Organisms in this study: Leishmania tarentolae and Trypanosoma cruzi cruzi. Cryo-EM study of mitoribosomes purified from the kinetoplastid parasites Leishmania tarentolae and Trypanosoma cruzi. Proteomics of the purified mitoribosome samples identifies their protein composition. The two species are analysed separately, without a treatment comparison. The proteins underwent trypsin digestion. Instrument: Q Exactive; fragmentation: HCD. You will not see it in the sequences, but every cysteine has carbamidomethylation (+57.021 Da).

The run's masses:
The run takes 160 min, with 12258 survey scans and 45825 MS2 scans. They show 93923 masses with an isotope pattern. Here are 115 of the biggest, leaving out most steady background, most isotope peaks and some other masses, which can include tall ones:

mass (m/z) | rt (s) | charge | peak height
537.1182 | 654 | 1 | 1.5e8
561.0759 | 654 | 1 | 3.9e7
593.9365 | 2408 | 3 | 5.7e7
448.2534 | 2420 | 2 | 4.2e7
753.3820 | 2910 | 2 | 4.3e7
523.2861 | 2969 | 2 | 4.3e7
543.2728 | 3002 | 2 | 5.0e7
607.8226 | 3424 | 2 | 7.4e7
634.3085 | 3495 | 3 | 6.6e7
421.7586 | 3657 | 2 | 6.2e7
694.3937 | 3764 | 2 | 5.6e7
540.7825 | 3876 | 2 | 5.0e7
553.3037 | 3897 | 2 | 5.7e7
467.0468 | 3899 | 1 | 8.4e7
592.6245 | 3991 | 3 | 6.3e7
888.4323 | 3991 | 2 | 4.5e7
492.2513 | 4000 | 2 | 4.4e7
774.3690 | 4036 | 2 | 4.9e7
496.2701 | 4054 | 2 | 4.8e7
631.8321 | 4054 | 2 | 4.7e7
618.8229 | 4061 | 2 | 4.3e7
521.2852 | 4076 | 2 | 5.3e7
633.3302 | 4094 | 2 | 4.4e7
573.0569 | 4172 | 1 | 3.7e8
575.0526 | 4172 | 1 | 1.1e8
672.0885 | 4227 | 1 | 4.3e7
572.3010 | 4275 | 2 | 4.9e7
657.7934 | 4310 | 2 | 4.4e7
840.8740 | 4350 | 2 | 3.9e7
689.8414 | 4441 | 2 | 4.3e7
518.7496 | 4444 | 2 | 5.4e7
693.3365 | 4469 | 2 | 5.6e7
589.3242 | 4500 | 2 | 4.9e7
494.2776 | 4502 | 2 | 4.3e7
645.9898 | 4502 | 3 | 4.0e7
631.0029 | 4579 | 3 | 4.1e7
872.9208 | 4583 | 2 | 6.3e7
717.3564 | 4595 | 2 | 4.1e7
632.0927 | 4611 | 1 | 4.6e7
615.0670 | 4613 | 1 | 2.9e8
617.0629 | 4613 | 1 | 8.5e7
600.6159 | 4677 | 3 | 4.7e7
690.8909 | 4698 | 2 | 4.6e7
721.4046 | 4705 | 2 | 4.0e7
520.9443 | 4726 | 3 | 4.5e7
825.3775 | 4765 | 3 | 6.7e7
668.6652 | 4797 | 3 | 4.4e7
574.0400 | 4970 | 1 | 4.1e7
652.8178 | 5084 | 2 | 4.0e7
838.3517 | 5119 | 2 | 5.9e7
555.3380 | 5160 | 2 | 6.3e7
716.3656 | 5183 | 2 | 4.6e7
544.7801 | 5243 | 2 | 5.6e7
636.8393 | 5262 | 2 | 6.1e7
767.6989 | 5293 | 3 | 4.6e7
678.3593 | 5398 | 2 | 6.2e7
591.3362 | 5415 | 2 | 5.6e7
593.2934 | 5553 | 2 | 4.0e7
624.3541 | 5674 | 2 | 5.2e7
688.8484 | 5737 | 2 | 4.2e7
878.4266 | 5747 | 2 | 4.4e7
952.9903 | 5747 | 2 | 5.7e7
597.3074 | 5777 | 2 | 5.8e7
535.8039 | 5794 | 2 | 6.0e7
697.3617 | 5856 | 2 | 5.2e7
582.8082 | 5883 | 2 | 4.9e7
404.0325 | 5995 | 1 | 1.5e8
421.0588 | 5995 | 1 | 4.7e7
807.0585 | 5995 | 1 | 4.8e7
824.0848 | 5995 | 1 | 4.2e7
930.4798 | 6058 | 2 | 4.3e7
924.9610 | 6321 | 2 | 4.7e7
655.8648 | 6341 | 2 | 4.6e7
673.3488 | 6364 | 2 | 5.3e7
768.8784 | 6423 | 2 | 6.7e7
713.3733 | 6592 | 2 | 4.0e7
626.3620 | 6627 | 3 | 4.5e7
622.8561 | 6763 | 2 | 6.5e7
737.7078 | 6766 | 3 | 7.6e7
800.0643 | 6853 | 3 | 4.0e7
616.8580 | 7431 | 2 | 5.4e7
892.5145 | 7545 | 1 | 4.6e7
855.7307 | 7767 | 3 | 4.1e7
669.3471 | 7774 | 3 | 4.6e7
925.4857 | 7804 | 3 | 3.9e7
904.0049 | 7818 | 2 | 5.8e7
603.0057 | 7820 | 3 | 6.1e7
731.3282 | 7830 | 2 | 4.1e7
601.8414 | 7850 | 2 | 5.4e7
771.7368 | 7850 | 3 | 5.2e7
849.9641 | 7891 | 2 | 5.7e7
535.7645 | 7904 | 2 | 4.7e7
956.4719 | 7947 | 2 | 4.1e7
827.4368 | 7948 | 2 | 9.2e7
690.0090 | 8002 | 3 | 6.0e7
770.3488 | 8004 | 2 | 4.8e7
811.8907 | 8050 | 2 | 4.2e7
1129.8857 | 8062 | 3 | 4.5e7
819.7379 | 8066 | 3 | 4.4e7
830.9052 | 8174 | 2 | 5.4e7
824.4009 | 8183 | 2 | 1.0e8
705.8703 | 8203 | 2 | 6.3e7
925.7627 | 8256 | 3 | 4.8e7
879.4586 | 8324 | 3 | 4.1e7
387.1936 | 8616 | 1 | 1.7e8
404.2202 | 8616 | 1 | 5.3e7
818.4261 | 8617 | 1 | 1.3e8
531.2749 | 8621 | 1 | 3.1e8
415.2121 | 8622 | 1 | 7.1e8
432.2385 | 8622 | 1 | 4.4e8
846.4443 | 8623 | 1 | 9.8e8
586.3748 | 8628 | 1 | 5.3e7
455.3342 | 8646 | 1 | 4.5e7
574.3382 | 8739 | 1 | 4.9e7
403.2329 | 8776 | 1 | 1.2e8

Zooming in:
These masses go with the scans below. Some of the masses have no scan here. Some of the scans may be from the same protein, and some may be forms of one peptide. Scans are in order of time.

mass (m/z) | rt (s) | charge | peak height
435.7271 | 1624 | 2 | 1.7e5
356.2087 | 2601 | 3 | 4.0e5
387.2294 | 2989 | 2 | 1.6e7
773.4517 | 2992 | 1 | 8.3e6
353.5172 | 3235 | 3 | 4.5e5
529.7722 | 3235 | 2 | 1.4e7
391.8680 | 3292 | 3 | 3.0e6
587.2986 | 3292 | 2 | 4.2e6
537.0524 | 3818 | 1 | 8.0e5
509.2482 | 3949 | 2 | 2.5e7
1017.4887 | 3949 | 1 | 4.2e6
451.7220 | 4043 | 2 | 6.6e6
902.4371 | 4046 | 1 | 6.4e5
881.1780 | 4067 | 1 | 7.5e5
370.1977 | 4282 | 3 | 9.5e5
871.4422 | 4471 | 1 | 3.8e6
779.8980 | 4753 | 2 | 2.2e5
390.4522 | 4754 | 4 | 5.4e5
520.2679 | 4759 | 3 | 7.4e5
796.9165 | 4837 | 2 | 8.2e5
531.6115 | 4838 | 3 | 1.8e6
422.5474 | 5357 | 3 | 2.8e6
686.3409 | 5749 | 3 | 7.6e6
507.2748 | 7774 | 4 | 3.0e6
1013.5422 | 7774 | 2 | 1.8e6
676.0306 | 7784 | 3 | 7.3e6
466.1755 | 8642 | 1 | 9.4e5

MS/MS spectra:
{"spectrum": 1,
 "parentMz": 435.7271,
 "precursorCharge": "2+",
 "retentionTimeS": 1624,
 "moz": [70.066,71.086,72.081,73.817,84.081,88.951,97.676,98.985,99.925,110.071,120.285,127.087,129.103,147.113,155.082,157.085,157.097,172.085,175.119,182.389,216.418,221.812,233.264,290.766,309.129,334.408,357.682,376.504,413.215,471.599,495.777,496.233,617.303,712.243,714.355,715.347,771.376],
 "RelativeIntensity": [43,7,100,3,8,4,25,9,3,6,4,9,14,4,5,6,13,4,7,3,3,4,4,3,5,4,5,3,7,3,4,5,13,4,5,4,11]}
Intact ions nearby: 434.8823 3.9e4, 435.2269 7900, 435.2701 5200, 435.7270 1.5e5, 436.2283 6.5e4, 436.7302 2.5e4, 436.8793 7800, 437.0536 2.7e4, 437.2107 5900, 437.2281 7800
Identified fragments:
y1 +K	147.113
y3 +HE	413.215
y5 +GF	617.303
y6 +P	714.355
y6^2+	357.682
y7 +G	771.376
b2 +VG	157.097
a2	129.103
internal GP-28	127.087
internal GP	155.082
imm P	70.066
imm V	72.081
imm K-17	84.081
imm H	110.071
Proposed peptide: VGPGFHEK (0.99)

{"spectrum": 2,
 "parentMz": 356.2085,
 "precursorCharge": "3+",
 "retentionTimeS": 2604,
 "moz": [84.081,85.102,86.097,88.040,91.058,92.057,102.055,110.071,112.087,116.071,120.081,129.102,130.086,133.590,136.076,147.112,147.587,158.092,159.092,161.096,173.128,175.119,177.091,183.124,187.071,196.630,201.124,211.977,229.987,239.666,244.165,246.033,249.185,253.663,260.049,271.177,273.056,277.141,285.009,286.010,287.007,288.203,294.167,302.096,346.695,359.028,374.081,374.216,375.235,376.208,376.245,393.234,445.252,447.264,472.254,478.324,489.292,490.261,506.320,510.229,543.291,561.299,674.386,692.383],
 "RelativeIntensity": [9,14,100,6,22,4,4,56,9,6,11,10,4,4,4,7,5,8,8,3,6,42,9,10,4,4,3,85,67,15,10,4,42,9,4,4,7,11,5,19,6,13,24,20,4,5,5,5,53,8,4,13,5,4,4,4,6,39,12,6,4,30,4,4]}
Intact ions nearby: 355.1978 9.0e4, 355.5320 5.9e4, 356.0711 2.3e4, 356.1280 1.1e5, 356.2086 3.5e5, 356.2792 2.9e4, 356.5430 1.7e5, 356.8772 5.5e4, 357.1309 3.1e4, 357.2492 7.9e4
Identified fragments:
y1 +R	175.119
y2 +L	288.203
y3 +S	375.235
y4 +D	490.261
y5 +A	561.299
y6 +L	674.386
b2 +HR	294.167
b2^2+	147.587
b3 +V	393.234
b4 +L	506.320
b4^2+	253.663
b6 +AD	692.383
b6^2+	346.695
y1-17	158.092
y2-17	271.177
y4-18	472.254
y5-18	543.291
b2-17	277.141
b3-17	376.208
b4-17	489.292
a4	478.324
internal SL-28	173.128
internal AD	187.071
internal SL	201.124
imm L/I	86.097
imm D	88.040
imm H	110.071
imm R-17	112.087
Proposed peptide: HRVLADSLR (0.99)

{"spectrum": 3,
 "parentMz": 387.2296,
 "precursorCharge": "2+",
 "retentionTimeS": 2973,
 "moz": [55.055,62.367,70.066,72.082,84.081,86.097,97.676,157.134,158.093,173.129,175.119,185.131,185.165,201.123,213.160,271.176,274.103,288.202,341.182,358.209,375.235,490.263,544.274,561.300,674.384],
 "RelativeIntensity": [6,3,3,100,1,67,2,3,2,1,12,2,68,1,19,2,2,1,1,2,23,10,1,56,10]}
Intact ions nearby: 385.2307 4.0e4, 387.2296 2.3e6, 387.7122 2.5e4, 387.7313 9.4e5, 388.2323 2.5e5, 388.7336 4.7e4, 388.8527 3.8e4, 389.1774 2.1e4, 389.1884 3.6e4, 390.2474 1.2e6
Against scan 2, this peptide measures about 293.16 Da lighter. The peaks in common include scan 2's y1, y2, y3, y4, y5 and y6. Moved by the same mass: scan 2's b4 to 213.160 (b2 here).
Identified fragments:
y1 +R	175.119
y2 +L	288.202
y3 +S	375.235
y4 +D	490.263
y5 +A	561.300
y6 +L	674.384
b2 +VL	213.160
y1-17	158.093
y2-17	271.176
y3-17	358.209
y5-17	544.274
a2	185.165
internal SL-28	173.129
internal SL	201.123
internal ADS	274.103
imm V	72.082
imm L/I	86.097
Proposed peptide: VLADSLR (0.99)

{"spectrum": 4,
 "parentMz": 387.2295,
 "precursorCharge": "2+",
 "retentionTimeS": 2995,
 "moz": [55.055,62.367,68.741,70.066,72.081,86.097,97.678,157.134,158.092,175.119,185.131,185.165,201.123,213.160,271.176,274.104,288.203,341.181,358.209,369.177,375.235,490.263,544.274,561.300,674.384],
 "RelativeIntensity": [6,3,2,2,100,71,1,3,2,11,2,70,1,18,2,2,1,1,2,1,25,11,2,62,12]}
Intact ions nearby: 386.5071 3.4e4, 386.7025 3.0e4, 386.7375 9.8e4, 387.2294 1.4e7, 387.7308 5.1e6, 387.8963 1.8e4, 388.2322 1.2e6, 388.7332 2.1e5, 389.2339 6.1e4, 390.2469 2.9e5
Same precursor as scan 3 and at about the same time. Shared peaks include that scan's b2, y1, y2, y3, y4, y5 and y6.
Identified fragments:
y1 +R	175.119
y2 +L	288.203
y3 +S	375.235
y4 +D	490.263
y5 +A	561.300
y6 +L	674.384
b2 +VL	213.160
y1-17	158.092
y2-17	271.176
y3-17	358.209
y5-17	544.274
a2	185.165
internal SL	201.123
internal ADS	274.104
imm V	72.081
imm L/I	86.097
Proposed peptide: VLADSLR (0.99)

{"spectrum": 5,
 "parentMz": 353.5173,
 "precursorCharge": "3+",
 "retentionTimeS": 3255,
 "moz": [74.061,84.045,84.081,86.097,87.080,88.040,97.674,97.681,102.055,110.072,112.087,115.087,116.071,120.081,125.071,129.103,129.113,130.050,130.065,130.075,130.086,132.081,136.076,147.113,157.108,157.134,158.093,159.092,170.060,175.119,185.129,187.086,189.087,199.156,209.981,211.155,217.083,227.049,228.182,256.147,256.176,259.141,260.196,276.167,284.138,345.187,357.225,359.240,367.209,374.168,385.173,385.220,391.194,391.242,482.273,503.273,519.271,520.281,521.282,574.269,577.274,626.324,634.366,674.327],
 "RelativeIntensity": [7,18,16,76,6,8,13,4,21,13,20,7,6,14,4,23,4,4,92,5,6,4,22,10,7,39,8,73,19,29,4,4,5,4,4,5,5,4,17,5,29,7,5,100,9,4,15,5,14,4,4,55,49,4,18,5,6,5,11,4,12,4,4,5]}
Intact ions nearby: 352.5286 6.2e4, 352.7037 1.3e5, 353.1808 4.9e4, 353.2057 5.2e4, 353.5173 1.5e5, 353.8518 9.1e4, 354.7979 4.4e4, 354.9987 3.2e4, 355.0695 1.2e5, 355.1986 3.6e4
Identified fragments:
y1 +R	175.119
y2 +T	276.167
y3 +D	391.194
y4 +W	577.274
y5 +P	674.327
b2 +RV	256.176
b3 +E	385.220
b4 +P	482.273
y1-18	157.108
y1-17	158.093
y2-17	259.141
y2-17^2+	130.075
y3-17	374.168
b2-17^2+	120.081
b3-18	367.209
a1	129.113
a2	228.182
a3	357.225
internal DT-28	189.087
internal DT	217.083
internal PW-28	256.147
internal PW	284.138
imm T	74.061
imm E-18	84.045
imm D	88.040
imm E	102.055
imm R-17	112.087
imm W	159.092
Proposed peptide: RVEPWDTR (0.99)

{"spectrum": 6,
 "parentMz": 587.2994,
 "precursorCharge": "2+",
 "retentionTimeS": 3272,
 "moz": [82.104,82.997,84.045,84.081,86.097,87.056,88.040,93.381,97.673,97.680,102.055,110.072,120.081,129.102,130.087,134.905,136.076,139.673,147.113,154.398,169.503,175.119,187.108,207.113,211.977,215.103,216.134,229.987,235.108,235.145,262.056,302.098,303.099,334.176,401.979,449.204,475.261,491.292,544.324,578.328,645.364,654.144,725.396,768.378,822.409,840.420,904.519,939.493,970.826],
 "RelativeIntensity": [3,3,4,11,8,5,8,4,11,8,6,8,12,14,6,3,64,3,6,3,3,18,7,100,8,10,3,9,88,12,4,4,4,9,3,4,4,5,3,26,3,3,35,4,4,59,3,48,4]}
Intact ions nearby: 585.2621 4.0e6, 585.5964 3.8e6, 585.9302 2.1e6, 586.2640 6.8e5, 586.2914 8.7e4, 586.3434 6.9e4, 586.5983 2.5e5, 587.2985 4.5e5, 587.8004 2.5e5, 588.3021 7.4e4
Identified fragments:
y1 +R	175.119
y4 +STK	491.292
y5 +S	578.328
y6 +F	725.396
y7 +D	840.420
y8 +V	939.493
b2 +AY	235.108
b3 +V	334.176
b4 +D	449.204
y7-18	822.409
a2	207.113
internal VD-28	187.108
internal VD	215.103
imm K-17	84.081
imm D	88.040
imm F	120.081
imm Y	136.076
Proposed peptide: AYVDFSSTKR (0.99)

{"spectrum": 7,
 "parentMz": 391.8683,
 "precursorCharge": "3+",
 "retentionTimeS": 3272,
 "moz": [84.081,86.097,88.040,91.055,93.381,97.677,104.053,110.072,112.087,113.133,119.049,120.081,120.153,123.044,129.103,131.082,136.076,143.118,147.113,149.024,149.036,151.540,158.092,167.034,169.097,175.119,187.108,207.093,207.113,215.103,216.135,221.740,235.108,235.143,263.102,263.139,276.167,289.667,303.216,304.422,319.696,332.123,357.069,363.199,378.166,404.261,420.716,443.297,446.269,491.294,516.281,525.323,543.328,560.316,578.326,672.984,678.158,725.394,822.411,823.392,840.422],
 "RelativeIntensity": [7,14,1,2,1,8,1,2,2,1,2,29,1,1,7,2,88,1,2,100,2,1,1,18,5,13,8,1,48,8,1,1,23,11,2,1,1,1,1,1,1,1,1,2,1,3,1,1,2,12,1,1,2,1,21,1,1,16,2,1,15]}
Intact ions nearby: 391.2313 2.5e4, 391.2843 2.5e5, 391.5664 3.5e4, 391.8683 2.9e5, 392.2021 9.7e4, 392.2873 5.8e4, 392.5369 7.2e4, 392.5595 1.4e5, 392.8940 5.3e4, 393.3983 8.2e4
The same neutral mass as scan 6, at another charge and at about the same time. Shared peaks include scan 6's b2, y1, y4, y5, y6 and y7.
Identified fragments:
y1 +R	175.119
y2 +K	303.216
y3 +T	404.261
y4 +S	491.294
y5 +S	578.326
y5^2+	289.667
y6 +F	725.394
y6^2+	363.199
y7 +D	840.422
y7^2+	420.716
b2 +AY	235.108
y1-17	158.092
y5-18	560.316
y7-18	822.411
y7-17	823.392
a2	207.113
internal VD-28	187.108
internal VD	215.103
internal YV-28	235.143
internal DF	263.102
internal YV	263.139
internal YVD	378.166
imm K-17	84.081
imm D	88.040
imm R-17	112.087
imm F	120.081
imm Y	136.076
Proposed peptide: AYVDFSSTKR (0.99)

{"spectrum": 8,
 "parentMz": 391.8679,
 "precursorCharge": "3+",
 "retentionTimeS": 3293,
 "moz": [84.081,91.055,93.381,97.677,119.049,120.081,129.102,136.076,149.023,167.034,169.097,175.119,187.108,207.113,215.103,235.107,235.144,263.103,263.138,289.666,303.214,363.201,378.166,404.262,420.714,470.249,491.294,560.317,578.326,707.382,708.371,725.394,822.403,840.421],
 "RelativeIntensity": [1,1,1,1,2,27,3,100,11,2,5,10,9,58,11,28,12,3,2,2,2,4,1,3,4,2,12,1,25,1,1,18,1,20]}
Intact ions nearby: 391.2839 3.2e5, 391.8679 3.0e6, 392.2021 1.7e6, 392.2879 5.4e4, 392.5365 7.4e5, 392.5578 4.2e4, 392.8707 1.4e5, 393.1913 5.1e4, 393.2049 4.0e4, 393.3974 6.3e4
The same precursor as scan 7 and at about the same time. The peaks in common include scan 7's y3, y4, y5, y5^2+, y6, y6^2+, y7 and y7^2+.
Identified fragments:
y1 +R	175.119
y2 +K	303.214
y3 +T	404.262
y4 +S	491.294
y5 +S	578.326
y5^2+	289.666
y6 +F	725.394
y6^2+	363.201
y7 +D	840.421
y7^2+	420.714
y8^2+ +V	470.249
b2 +AY	235.107
y5-18	560.317
y6-18	707.382
y6-17	708.371
y7-18	822.403
a2	207.113
internal VD-28	187.108
internal VD	215.103
internal YV-28	235.144
internal DF	263.103
internal YV	263.138
internal YVD	378.166
imm K-17	84.081
imm F	120.081
imm Y	136.076
Proposed peptide: AYVDFSSTKR (0.99)

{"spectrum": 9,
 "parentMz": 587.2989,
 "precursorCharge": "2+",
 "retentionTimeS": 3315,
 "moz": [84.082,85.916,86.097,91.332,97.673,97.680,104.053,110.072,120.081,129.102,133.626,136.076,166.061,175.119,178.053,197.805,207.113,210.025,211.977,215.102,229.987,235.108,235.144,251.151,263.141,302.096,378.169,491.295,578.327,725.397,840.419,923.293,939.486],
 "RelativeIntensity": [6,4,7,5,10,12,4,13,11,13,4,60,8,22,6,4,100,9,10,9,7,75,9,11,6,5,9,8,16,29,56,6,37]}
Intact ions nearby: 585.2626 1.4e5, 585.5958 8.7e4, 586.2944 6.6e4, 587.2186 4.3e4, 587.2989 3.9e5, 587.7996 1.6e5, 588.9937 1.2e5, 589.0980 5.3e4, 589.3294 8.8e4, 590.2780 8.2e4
Same neutral mass as scan 7, at another charge. Recurring here: that scan's b2, y1, y4, y5, y6 and y7.
Identified fragments:
y1 +R	175.119
y4 +STK	491.295
y5 +S	578.327
y6 +F	725.397
y7 +D	840.419
y8 +V	939.486
b2 +AY	235.108
a2	207.113
internal VD	215.102
internal YV-28	235.144
internal YV	263.141
internal YVD	378.169
imm K-17	84.082
imm F	120.081
imm Y	136.076
Proposed peptide: AYVDFSSTKR (0.99)

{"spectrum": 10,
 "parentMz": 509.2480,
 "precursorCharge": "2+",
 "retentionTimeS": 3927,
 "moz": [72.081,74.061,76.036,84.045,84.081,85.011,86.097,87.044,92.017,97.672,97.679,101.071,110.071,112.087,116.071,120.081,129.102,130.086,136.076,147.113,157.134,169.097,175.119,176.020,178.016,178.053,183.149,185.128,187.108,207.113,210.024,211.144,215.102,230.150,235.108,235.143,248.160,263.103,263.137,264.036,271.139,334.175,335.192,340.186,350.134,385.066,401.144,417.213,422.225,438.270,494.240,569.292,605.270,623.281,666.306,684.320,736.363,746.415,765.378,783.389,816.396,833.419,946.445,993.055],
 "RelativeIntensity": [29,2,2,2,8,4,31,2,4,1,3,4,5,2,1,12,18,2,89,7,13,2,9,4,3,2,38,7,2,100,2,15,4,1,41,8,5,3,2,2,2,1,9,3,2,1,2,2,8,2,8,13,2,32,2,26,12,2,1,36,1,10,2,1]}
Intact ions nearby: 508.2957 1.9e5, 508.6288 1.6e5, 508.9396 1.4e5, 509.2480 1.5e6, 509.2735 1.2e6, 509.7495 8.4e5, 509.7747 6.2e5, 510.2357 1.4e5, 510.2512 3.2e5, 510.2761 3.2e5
Compared with scan 8, the neutral mass is about 156.10 Da lighter. Recurring here: scan 8's b2. Moved by the same mass: scan 8's y2 to 147.113 (y1 here), y3 to 248.160 (y2 here), y4 to 335.192 (y3 here), y5 to 422.225 (y4 here), y6 to 569.292 (y5 here).
Identified fragments:
y1 +K	147.113
y2 +T	248.160
y3 +S	335.192
y4 +S	422.225
y5 +F	569.292
y6 +D	684.320
y7 +V	783.389
y8 +Y	946.445
b2 +AY	235.108
b3 +V	334.175
y1-18	129.102
y1-17	130.086
y2-18	230.150
y6-18	666.306
y7-18	765.378
a2	207.113
internal VD-28	187.108
internal VD	215.102
internal YV-28	235.143
internal DF	263.103
internal YV	263.137
internal DFS	350.134
imm V	72.081
imm T	74.061
imm K-17	84.081
imm F	120.081
imm Y	136.076
Proposed peptide: AYVDFSSTK (0.99)
Apparently also in the isolation window: LAPIETSMR, charge 2, m/z 509.27; its peaks: y1 175.119, b2 185.128, y4 494.240, y5 623.281, y6 736.363, y7 833.419

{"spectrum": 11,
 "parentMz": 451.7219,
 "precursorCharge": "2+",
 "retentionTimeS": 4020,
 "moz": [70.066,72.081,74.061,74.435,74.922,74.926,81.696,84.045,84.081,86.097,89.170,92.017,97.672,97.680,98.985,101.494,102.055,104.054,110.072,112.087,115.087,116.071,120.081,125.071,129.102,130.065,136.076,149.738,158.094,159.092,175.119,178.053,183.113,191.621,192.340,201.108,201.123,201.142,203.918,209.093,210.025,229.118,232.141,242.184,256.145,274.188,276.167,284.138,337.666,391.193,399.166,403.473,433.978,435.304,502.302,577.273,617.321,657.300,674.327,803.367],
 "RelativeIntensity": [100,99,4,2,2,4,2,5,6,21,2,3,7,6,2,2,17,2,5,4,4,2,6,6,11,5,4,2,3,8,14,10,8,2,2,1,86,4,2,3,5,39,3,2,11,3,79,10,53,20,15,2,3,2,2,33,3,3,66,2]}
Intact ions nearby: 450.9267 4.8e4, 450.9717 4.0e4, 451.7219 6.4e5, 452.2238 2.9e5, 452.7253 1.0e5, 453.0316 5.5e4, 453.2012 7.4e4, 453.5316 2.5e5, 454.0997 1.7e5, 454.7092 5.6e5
Compared with scan 5, the neutral mass is about 156.10 Da lighter. Recurring here: that scan's y1, y2, y3, y4 and y5. Moved by the same mass: scan 5's b3 to 229.118 (b2 here).
Identified fragments:
y1 +R	175.119
y2 +T	276.167
y3 +D	391.193
y4 +W	577.273
y5 +P	674.327
y5^2+	337.666
y6 +E	803.367
b2 +VE	229.118
y1-17	158.094
y5-17	657.300
a2	201.123
internal PW-28	256.145
internal PW	284.138
internal PWD	399.166
imm P	70.066
imm V	72.081
imm T	74.061
imm E-18	84.045
imm E	102.055
imm R-17	112.087
imm W	159.092
Proposed peptide: VEPWDTR (0.99)

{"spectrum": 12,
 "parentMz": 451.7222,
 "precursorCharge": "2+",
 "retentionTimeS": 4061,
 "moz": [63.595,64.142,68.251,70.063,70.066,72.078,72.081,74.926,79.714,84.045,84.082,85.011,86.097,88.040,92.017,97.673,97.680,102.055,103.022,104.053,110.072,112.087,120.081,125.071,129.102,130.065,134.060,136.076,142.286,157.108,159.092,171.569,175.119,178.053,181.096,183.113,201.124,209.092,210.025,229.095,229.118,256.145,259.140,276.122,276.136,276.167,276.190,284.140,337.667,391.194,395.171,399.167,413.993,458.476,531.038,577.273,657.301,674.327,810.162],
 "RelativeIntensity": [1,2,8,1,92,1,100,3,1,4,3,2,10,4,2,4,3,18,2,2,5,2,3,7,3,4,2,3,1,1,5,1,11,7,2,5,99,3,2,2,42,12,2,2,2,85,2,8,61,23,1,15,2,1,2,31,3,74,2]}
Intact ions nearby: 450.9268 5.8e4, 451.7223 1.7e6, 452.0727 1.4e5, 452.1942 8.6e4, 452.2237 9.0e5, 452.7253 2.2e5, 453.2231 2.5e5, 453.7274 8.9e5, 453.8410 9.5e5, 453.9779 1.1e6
The same precursor as scan 11. Recurring here: that scan's b2, y1, y2, y3, y4, y5 and y5^2+.
Identified fragments:
y1 +R	175.119
y2 +T	276.167
y3 +D	391.194
y4 +W	577.273
y5 +P	674.327
y5^2+	337.667
b2 +VE	229.118
y1-18	157.108
y2-17	259.140
y5-17	657.301
a2	201.124
internal PW-28	256.145
internal PW	284.140
internal PWD	399.167
imm P	70.066
imm V	72.081
imm E-18	84.045
imm D	88.040
imm E	102.055
imm R-17	112.087
imm W	159.092
Proposed peptide: VEPWDTR (0.99)

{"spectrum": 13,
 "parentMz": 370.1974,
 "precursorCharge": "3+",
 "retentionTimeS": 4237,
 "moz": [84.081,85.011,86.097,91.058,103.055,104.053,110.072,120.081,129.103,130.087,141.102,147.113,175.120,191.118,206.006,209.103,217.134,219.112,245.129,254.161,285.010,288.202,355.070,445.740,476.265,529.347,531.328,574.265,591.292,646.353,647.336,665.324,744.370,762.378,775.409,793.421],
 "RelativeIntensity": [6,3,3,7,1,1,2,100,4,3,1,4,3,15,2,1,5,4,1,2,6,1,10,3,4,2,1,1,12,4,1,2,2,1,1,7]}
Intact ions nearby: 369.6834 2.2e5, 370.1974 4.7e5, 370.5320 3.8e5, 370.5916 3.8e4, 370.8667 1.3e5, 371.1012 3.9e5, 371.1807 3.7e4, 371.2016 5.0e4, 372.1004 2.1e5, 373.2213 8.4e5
Identified fragments:
y1 +K	147.113
y4 +RVE	531.328
y5 +D	646.353
y6 +F	793.421
y7^2+ +P	445.740
b2 +FA	219.112
y1-18	129.103
y1-17	130.087
y6-18	775.409
a2	191.118
internal PF-28	217.134
internal PF	245.129
internal PFDRVE	744.370
imm K-17	84.081
imm F	120.081
Proposed peptide: FAPFDRVEK (0.99)

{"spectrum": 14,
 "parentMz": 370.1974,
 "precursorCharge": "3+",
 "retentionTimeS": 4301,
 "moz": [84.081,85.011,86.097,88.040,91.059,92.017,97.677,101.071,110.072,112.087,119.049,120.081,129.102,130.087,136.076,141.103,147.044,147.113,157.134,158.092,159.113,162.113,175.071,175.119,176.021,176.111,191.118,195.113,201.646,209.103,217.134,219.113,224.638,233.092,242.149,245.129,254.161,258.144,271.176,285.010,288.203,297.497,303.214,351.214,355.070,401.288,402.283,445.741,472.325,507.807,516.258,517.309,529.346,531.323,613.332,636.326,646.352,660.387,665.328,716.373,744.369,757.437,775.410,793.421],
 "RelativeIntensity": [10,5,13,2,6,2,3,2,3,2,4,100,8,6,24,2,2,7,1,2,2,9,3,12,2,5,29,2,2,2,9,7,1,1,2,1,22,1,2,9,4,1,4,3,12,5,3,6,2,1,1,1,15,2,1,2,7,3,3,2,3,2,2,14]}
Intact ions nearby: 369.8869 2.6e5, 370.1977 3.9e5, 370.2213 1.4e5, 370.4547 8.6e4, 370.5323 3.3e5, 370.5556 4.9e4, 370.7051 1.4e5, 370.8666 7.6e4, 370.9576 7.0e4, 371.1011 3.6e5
The same precursor as scan 13. Shared peaks include scan 13's b2, y1, y4, y5, y6 and y7^2+.
Identified fragments:
y1 +K	147.113
y4 +RVE	531.323
y5 +D	646.352
y6 +F	793.421
y7^2+ +P	445.741
y7^3+	297.497
b2 +FA	219.113
y1-18	129.102
y1-17	130.087
y2-18	258.144
y6-18	775.410
a2	191.118
internal PF-28	217.134
internal PF	245.129
internal PFDR	516.258
internal PFDRVE	744.369
imm K-17	84.081
imm D	88.040
imm R-17	112.087
imm F	120.081
Proposed peptide: FAPFDRVEK (0.99)

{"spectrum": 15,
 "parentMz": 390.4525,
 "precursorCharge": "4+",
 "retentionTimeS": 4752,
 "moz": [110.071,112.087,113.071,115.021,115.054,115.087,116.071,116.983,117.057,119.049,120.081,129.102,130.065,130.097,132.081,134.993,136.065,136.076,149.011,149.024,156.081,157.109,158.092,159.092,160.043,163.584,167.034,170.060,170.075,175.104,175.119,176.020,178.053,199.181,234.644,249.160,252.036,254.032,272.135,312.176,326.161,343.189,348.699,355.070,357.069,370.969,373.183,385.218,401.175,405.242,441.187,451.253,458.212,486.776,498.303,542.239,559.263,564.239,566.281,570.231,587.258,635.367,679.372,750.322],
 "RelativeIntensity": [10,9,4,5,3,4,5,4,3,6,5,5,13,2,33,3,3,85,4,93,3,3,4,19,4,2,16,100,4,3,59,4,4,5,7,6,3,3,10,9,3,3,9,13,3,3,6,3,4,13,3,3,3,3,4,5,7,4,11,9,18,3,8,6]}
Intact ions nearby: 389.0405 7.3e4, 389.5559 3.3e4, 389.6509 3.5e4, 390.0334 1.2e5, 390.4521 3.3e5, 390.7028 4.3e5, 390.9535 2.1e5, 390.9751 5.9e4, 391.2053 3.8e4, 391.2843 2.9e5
Identified fragments:
y1 +R	175.119
y2 +H	312.176
y3^2+ +R	234.644
y5^2+ +LD	348.699
y6^2+ +L	405.242
y7^2+ +Y	486.776
b2 +WR	343.189
b3 +D	458.212
b4 +E	587.258
b5 +Y	750.322
y1-18	157.109
y1-17	158.092
y3-17	451.253
y4-17	566.281
y5-17	679.372
b2-17	326.161
b2-17^2+	163.584
b3-17	441.187
b4-17	570.231
a4	559.263
internal RD	272.135
internal LDR	385.218
internal RDE	401.175
internal LLDR	498.303
internal RDEY	564.239
imm H	110.071
imm R-17	112.087
imm Y	136.076
imm W	159.092
Proposed peptide: WRDEYLLDRHR (0.99)

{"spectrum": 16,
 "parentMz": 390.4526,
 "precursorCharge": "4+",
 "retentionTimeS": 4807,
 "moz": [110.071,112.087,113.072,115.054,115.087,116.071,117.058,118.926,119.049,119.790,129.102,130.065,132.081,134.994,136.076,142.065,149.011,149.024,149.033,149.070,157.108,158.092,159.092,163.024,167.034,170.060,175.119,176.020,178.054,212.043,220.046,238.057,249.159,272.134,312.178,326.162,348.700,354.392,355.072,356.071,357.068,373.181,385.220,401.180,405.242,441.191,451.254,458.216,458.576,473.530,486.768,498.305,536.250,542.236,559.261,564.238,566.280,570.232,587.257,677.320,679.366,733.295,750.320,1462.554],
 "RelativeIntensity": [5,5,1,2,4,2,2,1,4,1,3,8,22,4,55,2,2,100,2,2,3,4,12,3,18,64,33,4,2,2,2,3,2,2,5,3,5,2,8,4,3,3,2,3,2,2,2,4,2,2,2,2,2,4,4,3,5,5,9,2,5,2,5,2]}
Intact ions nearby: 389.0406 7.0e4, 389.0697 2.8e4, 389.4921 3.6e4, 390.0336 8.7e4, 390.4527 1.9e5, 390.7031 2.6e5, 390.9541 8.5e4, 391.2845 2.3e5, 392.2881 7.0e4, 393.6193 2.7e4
The same precursor as scan 15. Shared peaks include that scan's b3, b4, b5, y1, y2, y5^2+, y6^2+ and y7^2+.
Identified fragments:
y1 +R	175.119
y2 +H	312.178
y5^2+ +LDR	348.700
y6^2+ +L	405.242
y7^2+ +Y	486.768
b3 +WRD	458.216
b4 +E	587.257
b5 +Y	750.320
y1-18	157.108
y1-17	158.092
y3-17	451.254
y4-17	566.280
y5-17	679.366
b2-17	326.162
b3-17	441.191
b4-17	570.232
b5-17	733.295
a4	559.261
internal LDR	385.220
internal RDE	401.180
internal LLDR	498.305
internal RDEY	564.238
imm H	110.071
imm R-17	112.087
imm Y	136.076
imm W	159.092
Proposed peptide: WRDEYLLDRHR (0.99)

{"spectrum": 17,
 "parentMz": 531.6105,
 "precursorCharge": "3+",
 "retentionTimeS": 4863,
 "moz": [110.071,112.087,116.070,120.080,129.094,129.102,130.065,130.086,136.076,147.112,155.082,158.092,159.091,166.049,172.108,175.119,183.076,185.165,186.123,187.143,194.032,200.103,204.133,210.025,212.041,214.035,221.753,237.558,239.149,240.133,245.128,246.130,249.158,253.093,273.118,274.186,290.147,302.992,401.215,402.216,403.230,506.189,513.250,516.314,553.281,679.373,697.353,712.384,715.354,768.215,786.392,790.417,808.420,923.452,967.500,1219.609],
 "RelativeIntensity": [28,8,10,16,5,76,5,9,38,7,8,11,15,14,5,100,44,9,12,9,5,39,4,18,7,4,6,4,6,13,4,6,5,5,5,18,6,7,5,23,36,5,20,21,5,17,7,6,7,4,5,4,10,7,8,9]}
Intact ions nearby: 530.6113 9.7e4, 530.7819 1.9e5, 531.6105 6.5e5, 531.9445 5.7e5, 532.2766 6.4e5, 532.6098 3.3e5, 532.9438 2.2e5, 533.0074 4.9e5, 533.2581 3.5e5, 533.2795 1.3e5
Identified fragments:
y1 +R	175.119
y2 +D	290.147
y3 +L	403.230
y4 +L	516.314
y5 +Y	679.373
y6 +E	808.420
y7 +D	923.452
b2 +AQ	200.103
y1-17	158.092
y2-17	273.118
y6-18	790.417
b2-17	183.076
a2	172.108
imm R-17	112.087
imm Y	136.076
imm W	159.091
Proposed peptide: AQKWRDEYLLDR (0.99)

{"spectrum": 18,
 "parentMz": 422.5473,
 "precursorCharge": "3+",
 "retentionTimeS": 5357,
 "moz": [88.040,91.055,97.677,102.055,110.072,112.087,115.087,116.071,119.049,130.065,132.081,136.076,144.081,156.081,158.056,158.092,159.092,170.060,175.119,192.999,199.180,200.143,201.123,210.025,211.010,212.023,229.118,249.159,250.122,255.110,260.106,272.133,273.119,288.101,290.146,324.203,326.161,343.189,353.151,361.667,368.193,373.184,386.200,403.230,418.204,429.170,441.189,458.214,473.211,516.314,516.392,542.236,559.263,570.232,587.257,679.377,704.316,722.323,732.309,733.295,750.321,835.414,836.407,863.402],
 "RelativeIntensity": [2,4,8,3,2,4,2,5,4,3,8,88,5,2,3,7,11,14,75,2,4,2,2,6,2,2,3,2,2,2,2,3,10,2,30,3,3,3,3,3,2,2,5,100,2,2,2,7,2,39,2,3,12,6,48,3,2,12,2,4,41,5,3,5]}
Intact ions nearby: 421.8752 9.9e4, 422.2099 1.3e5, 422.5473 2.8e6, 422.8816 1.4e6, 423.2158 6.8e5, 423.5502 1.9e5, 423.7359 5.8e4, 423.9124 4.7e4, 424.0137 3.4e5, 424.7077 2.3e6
Relative to scan 15, this peptide measures about 293.16 Da lighter. Recurring here: that scan's b2, b3, b4, b5 and y1.
Identified fragments:
y1 +R	175.119
y2 +D	290.146
y3 +L	403.230
y4 +L	516.314
y5 +Y	679.377
b2 +WR	343.189
b3 +D	458.214
b4 +E	587.257
b5 +Y	750.321
b6 +L	863.402
y1-17	158.092
y2-18	272.133
y2-17	273.119
y3-17	386.200
b2-17	326.161
b3-17	441.189
b4-17	570.232
b5-18	732.309
b5-17	733.295
a4	559.263
a5	722.323
a6	835.414
internal LD-28	201.123
internal LD	229.118
imm D	88.040
imm E	102.055
imm R-17	112.087
imm Y	136.076
imm W	159.092
Proposed peptide: WRDEYLLDR (0.99)

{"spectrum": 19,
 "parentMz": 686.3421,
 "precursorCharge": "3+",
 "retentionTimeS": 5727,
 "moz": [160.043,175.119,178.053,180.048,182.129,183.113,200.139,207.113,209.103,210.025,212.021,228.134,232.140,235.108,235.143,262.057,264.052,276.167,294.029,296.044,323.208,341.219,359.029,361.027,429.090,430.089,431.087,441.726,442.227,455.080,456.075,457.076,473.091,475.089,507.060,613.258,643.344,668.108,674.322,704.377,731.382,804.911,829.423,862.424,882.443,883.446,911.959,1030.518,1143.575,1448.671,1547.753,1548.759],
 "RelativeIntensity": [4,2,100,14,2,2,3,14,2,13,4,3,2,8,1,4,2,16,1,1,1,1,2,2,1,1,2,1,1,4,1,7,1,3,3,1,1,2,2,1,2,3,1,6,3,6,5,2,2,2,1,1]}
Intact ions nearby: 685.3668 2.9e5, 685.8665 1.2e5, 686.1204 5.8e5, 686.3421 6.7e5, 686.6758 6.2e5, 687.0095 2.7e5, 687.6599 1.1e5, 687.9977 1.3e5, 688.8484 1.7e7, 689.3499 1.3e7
Compared with scan 7, this peptide measures about 883.42 Da heavier. Recurring here: scan 7's b2 and y1. Shifted by that mass, divided by the ion's charge: scan 7's y5^2+ to 731.382 (y12^2+ here), y6^2+ to 804.911 (y13^2+ here), y7^2+ to 862.424 (y14^2+ here).
Identified fragments:
y1 +R	175.119
y2 +T	276.167
y5 +PWD	674.322
y12^2+	731.382
y13^2+ +F	804.911
y14^2+ +D	862.424
y15^2+ +V	911.959
b2 +AY	235.108
a2	207.113
Proposed peptide: AYVDFSSTKRVEPWDTR (0.90)

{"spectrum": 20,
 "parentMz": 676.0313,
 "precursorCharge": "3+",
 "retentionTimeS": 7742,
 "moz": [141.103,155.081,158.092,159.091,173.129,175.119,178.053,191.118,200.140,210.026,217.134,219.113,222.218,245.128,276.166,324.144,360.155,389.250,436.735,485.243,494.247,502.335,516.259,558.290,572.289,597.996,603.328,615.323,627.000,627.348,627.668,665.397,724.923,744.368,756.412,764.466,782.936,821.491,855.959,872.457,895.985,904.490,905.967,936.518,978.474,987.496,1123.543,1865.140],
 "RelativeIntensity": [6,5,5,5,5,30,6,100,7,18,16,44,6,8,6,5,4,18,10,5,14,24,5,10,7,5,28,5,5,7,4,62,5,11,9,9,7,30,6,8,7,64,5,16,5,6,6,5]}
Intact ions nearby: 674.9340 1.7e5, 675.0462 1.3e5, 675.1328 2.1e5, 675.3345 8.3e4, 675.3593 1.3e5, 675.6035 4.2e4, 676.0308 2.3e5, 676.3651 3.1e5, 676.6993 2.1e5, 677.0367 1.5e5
Compared with scan 14, the neutral mass is about 917.50 Da heavier. Recurring here: scan 14's b2. Shifted by that mass, divided by the ion's charge: that scan's y7^2+ to 904.490 (y15^2+ here), y7^3+ to 603.328 (y15^3+ here).
Identified fragments:
y1 +R	175.119
y2 +T	276.166
y3 +L	389.250
y4 +I	502.335
y5 +Y	665.397
y6 +V	764.466
y7 +G	821.491
y8 +D	936.518
y12^2+	724.923
y14^2+ +FD	855.959
y15^2+ +P	904.490
y15^3+	603.328
b2 +FA	219.113
y1-17	158.092
y15-17^2+	895.985
a2	191.118
internal PF-28	217.134
internal PF	245.128
internal PFD	360.155
internal PFDR	516.259
internal PFDRV	615.323
internal PFDRVE	744.368
Proposed peptide: FAPFDRVEKDGVYILTR (0.99)

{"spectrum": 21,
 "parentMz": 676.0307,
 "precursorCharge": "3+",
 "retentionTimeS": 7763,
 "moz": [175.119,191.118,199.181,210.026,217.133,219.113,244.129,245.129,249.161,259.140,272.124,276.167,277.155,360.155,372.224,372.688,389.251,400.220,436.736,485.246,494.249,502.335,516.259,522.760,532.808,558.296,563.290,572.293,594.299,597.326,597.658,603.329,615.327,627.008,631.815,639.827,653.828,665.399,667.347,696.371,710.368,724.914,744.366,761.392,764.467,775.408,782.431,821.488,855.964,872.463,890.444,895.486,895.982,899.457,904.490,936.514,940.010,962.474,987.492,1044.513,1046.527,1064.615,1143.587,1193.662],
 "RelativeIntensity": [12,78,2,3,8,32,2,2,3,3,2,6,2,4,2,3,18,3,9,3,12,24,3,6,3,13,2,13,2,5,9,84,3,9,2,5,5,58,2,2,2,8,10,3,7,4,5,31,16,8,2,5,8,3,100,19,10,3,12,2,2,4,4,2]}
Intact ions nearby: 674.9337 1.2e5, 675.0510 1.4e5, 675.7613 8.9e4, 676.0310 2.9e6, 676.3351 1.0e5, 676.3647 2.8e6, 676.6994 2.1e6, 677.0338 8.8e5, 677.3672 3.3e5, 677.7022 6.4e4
The same precursor as scan 20 and at about the same time. Shared peaks include scan 20's y5, y6, y7, y8, y12^2+, y14^2+, y15^2+ and y15^3+.
Identified fragments:
y1 +R	175.119
y2 +T	276.167
y3 +L	389.251
y4 +I	502.335
y5 +Y	665.399
y6 +V	764.467
y7 +G	821.488
y8 +D	936.514
y9 +K	1064.615
y9^2+	532.808
y10 +E	1193.662
y10^2+	597.326
y12^2+ +RV	724.914
y13^2+ +D	782.431
y14^2+ +F	855.964
y15^2+ +P	904.490
y15^3+	603.329
y16^2+ +A	940.010
y16^3+	627.008
b2 +FA	219.113
b8	962.474
b11^2+ +KDG	631.815
y2-17	259.140
y3-17	372.224
y15-18^2+	895.486
y15-17^2+	895.982
b10-18^2+	594.299
a2	191.118
internal PF-28	217.133
internal KD	244.129
internal PF	245.129
internal YI-28	249.161
internal DGV	272.124
internal YI	277.155
internal PFD	360.155
internal KDGV	400.220
internal PFDR	516.259
internal PFDRV	615.327
internal PFDRVE	744.366
Proposed peptide: FAPFDRVEKDGVYILTR (0.99)

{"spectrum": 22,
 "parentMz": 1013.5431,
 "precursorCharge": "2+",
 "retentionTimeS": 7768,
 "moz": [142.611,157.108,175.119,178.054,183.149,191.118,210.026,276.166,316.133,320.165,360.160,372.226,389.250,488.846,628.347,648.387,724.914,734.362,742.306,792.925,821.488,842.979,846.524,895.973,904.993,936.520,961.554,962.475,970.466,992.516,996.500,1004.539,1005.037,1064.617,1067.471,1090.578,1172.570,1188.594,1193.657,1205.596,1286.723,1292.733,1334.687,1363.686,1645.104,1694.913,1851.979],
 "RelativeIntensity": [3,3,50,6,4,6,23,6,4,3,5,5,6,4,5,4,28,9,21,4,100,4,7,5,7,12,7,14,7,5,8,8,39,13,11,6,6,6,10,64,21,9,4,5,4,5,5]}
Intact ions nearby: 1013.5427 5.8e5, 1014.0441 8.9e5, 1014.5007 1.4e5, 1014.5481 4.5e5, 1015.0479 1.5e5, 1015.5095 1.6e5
Same neutral mass as scan 20, in a different charge state and at about the same time. The peaks in common include that scan's y1, y2, y3, y7, y8 and y12^2+.
Identified fragments:
y1 +R	175.119
y2 +T	276.166
y3 +L	389.250
y7	821.488
y8 +D	936.520
y9 +K	1064.617
y10 +E	1193.657
y11 +V	1292.733
y12^2+ +R	724.914
b6	734.362
b8 +VE	962.475
b9 +K	1090.578
b10 +D	1205.596
b16	1851.979
y1-18	157.108
y3-17	372.226
y15-17^2+	895.973
a2	191.118
precursor-18^2+	1004.539
precursor-17^2+	1005.037
Proposed peptide: FAPFDRVEKDGVYILTR (0.99)

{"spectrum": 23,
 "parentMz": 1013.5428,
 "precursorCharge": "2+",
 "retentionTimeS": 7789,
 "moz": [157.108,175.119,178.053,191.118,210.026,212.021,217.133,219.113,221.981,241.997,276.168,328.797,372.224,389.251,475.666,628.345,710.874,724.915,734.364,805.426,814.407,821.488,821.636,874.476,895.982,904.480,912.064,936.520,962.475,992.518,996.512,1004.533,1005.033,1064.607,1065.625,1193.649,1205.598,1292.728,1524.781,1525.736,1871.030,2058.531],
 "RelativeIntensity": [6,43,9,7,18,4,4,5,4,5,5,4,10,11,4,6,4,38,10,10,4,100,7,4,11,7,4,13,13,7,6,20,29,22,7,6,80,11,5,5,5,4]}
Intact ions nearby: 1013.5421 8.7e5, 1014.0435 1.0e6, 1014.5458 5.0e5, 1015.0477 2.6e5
The same precursor as scan 22 and at about the same time. The peaks in common include that scan's y2, y3, y7, y8, y9, y10, y11 and y12^2+.
Identified fragments:
y1 +R	175.119
y2 +T	276.168
y3 +L	389.251
y7	821.488
y8 +D	936.520
y9 +K	1064.607
y10 +E	1193.649
y11 +V	1292.728
y12^2+ +R	724.915
y15^2+ +PFD	904.480
b2 +FA	219.113
b6	734.364
b8 +VE	962.475
b10 +KD	1205.598
y1-18	157.108
y3-17	372.224
y15-17^2+	895.982
a2	191.118
precursor-18^2+	1004.533
precursor-17^2+	1005.033
Proposed peptide: FAPFDRVEKDGVYILTR (0.99)

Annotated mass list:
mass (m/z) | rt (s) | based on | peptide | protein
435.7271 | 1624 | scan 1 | VGPGFHEK | Uncharacterized protein (A0A640KL84)
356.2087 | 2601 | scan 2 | HRVLADSLR | Uncharacterized protein (A0A640KL84)
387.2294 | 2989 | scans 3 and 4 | VLADSLR | Uncharacterized protein (A0A640KL84)
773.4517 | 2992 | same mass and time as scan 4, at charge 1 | VLADSLR | Uncharacterized protein (A0A640KL84)
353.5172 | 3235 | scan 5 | RVEPWDTR | Uncharacterized protein (A0A640KL84)
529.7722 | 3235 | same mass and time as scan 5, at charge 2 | RVEPWDTR | Uncharacterized protein (A0A640KL84)
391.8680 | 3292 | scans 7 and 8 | AYVDFSSTKR | Uncharacterized protein (A0A640KL84)
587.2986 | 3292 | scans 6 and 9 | AYVDFSSTKR | Uncharacterized protein (A0A640KL84)
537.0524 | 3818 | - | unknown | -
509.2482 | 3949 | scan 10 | AYVDFSSTK | Uncharacterized protein (A0A640KL84)
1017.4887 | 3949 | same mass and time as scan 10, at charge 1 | AYVDFSSTK | Uncharacterized protein (A0A640KL84)
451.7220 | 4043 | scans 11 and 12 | VEPWDTR | Uncharacterized protein (A0A640KL84)
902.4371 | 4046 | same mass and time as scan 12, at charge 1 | VEPWDTR | Uncharacterized protein (A0A640KL84)
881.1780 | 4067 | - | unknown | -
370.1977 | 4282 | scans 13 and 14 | FAPFDRVEK | Uncharacterized protein (A0A640KL84)
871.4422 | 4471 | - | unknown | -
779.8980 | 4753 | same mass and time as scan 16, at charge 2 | WRDEYLLDRHR | Uncharacterized protein (A0A640KL84)
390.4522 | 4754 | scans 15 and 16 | WRDEYLLDRHR | Uncharacterized protein (A0A640KL84)
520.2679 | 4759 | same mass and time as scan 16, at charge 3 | WRDEYLLDRHR | Uncharacterized protein (A0A640KL84)
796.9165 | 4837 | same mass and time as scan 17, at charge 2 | AQKWRDEYLLDR | Uncharacterized protein (A0A640KL84)
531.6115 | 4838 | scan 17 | AQKWRDEYLLDR | Uncharacterized protein (A0A640KL84)
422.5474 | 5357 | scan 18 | WRDEYLLDR | Uncharacterized protein (A0A640KL84)
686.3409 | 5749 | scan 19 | AYVDFSSTKRVEPWDTR | Uncharacterized protein (A0A640KL84)
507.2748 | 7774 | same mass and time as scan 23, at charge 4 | FAPFDRVEKDGVYILTR | Uncharacterized protein (A0A640KL84)
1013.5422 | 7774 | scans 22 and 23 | FAPFDRVEKDGVYILTR | Uncharacterized protein (A0A640KL84)
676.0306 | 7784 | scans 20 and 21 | FAPFDRVEKDGVYILTR | Uncharacterized protein (A0A640KL84)
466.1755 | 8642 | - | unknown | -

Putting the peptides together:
- Scans 1, 2, 3, 4, 5, 6, 7, 8, 9, 10, 11, 12, 13, 14, 15, 16, 17, 18, 19, 20, 21, 22 and 23: 13 peptides of Uncharacterized protein (LtaPh_2830000, A0A640KL84). These scans cover residues 38-100 of its 169 residues.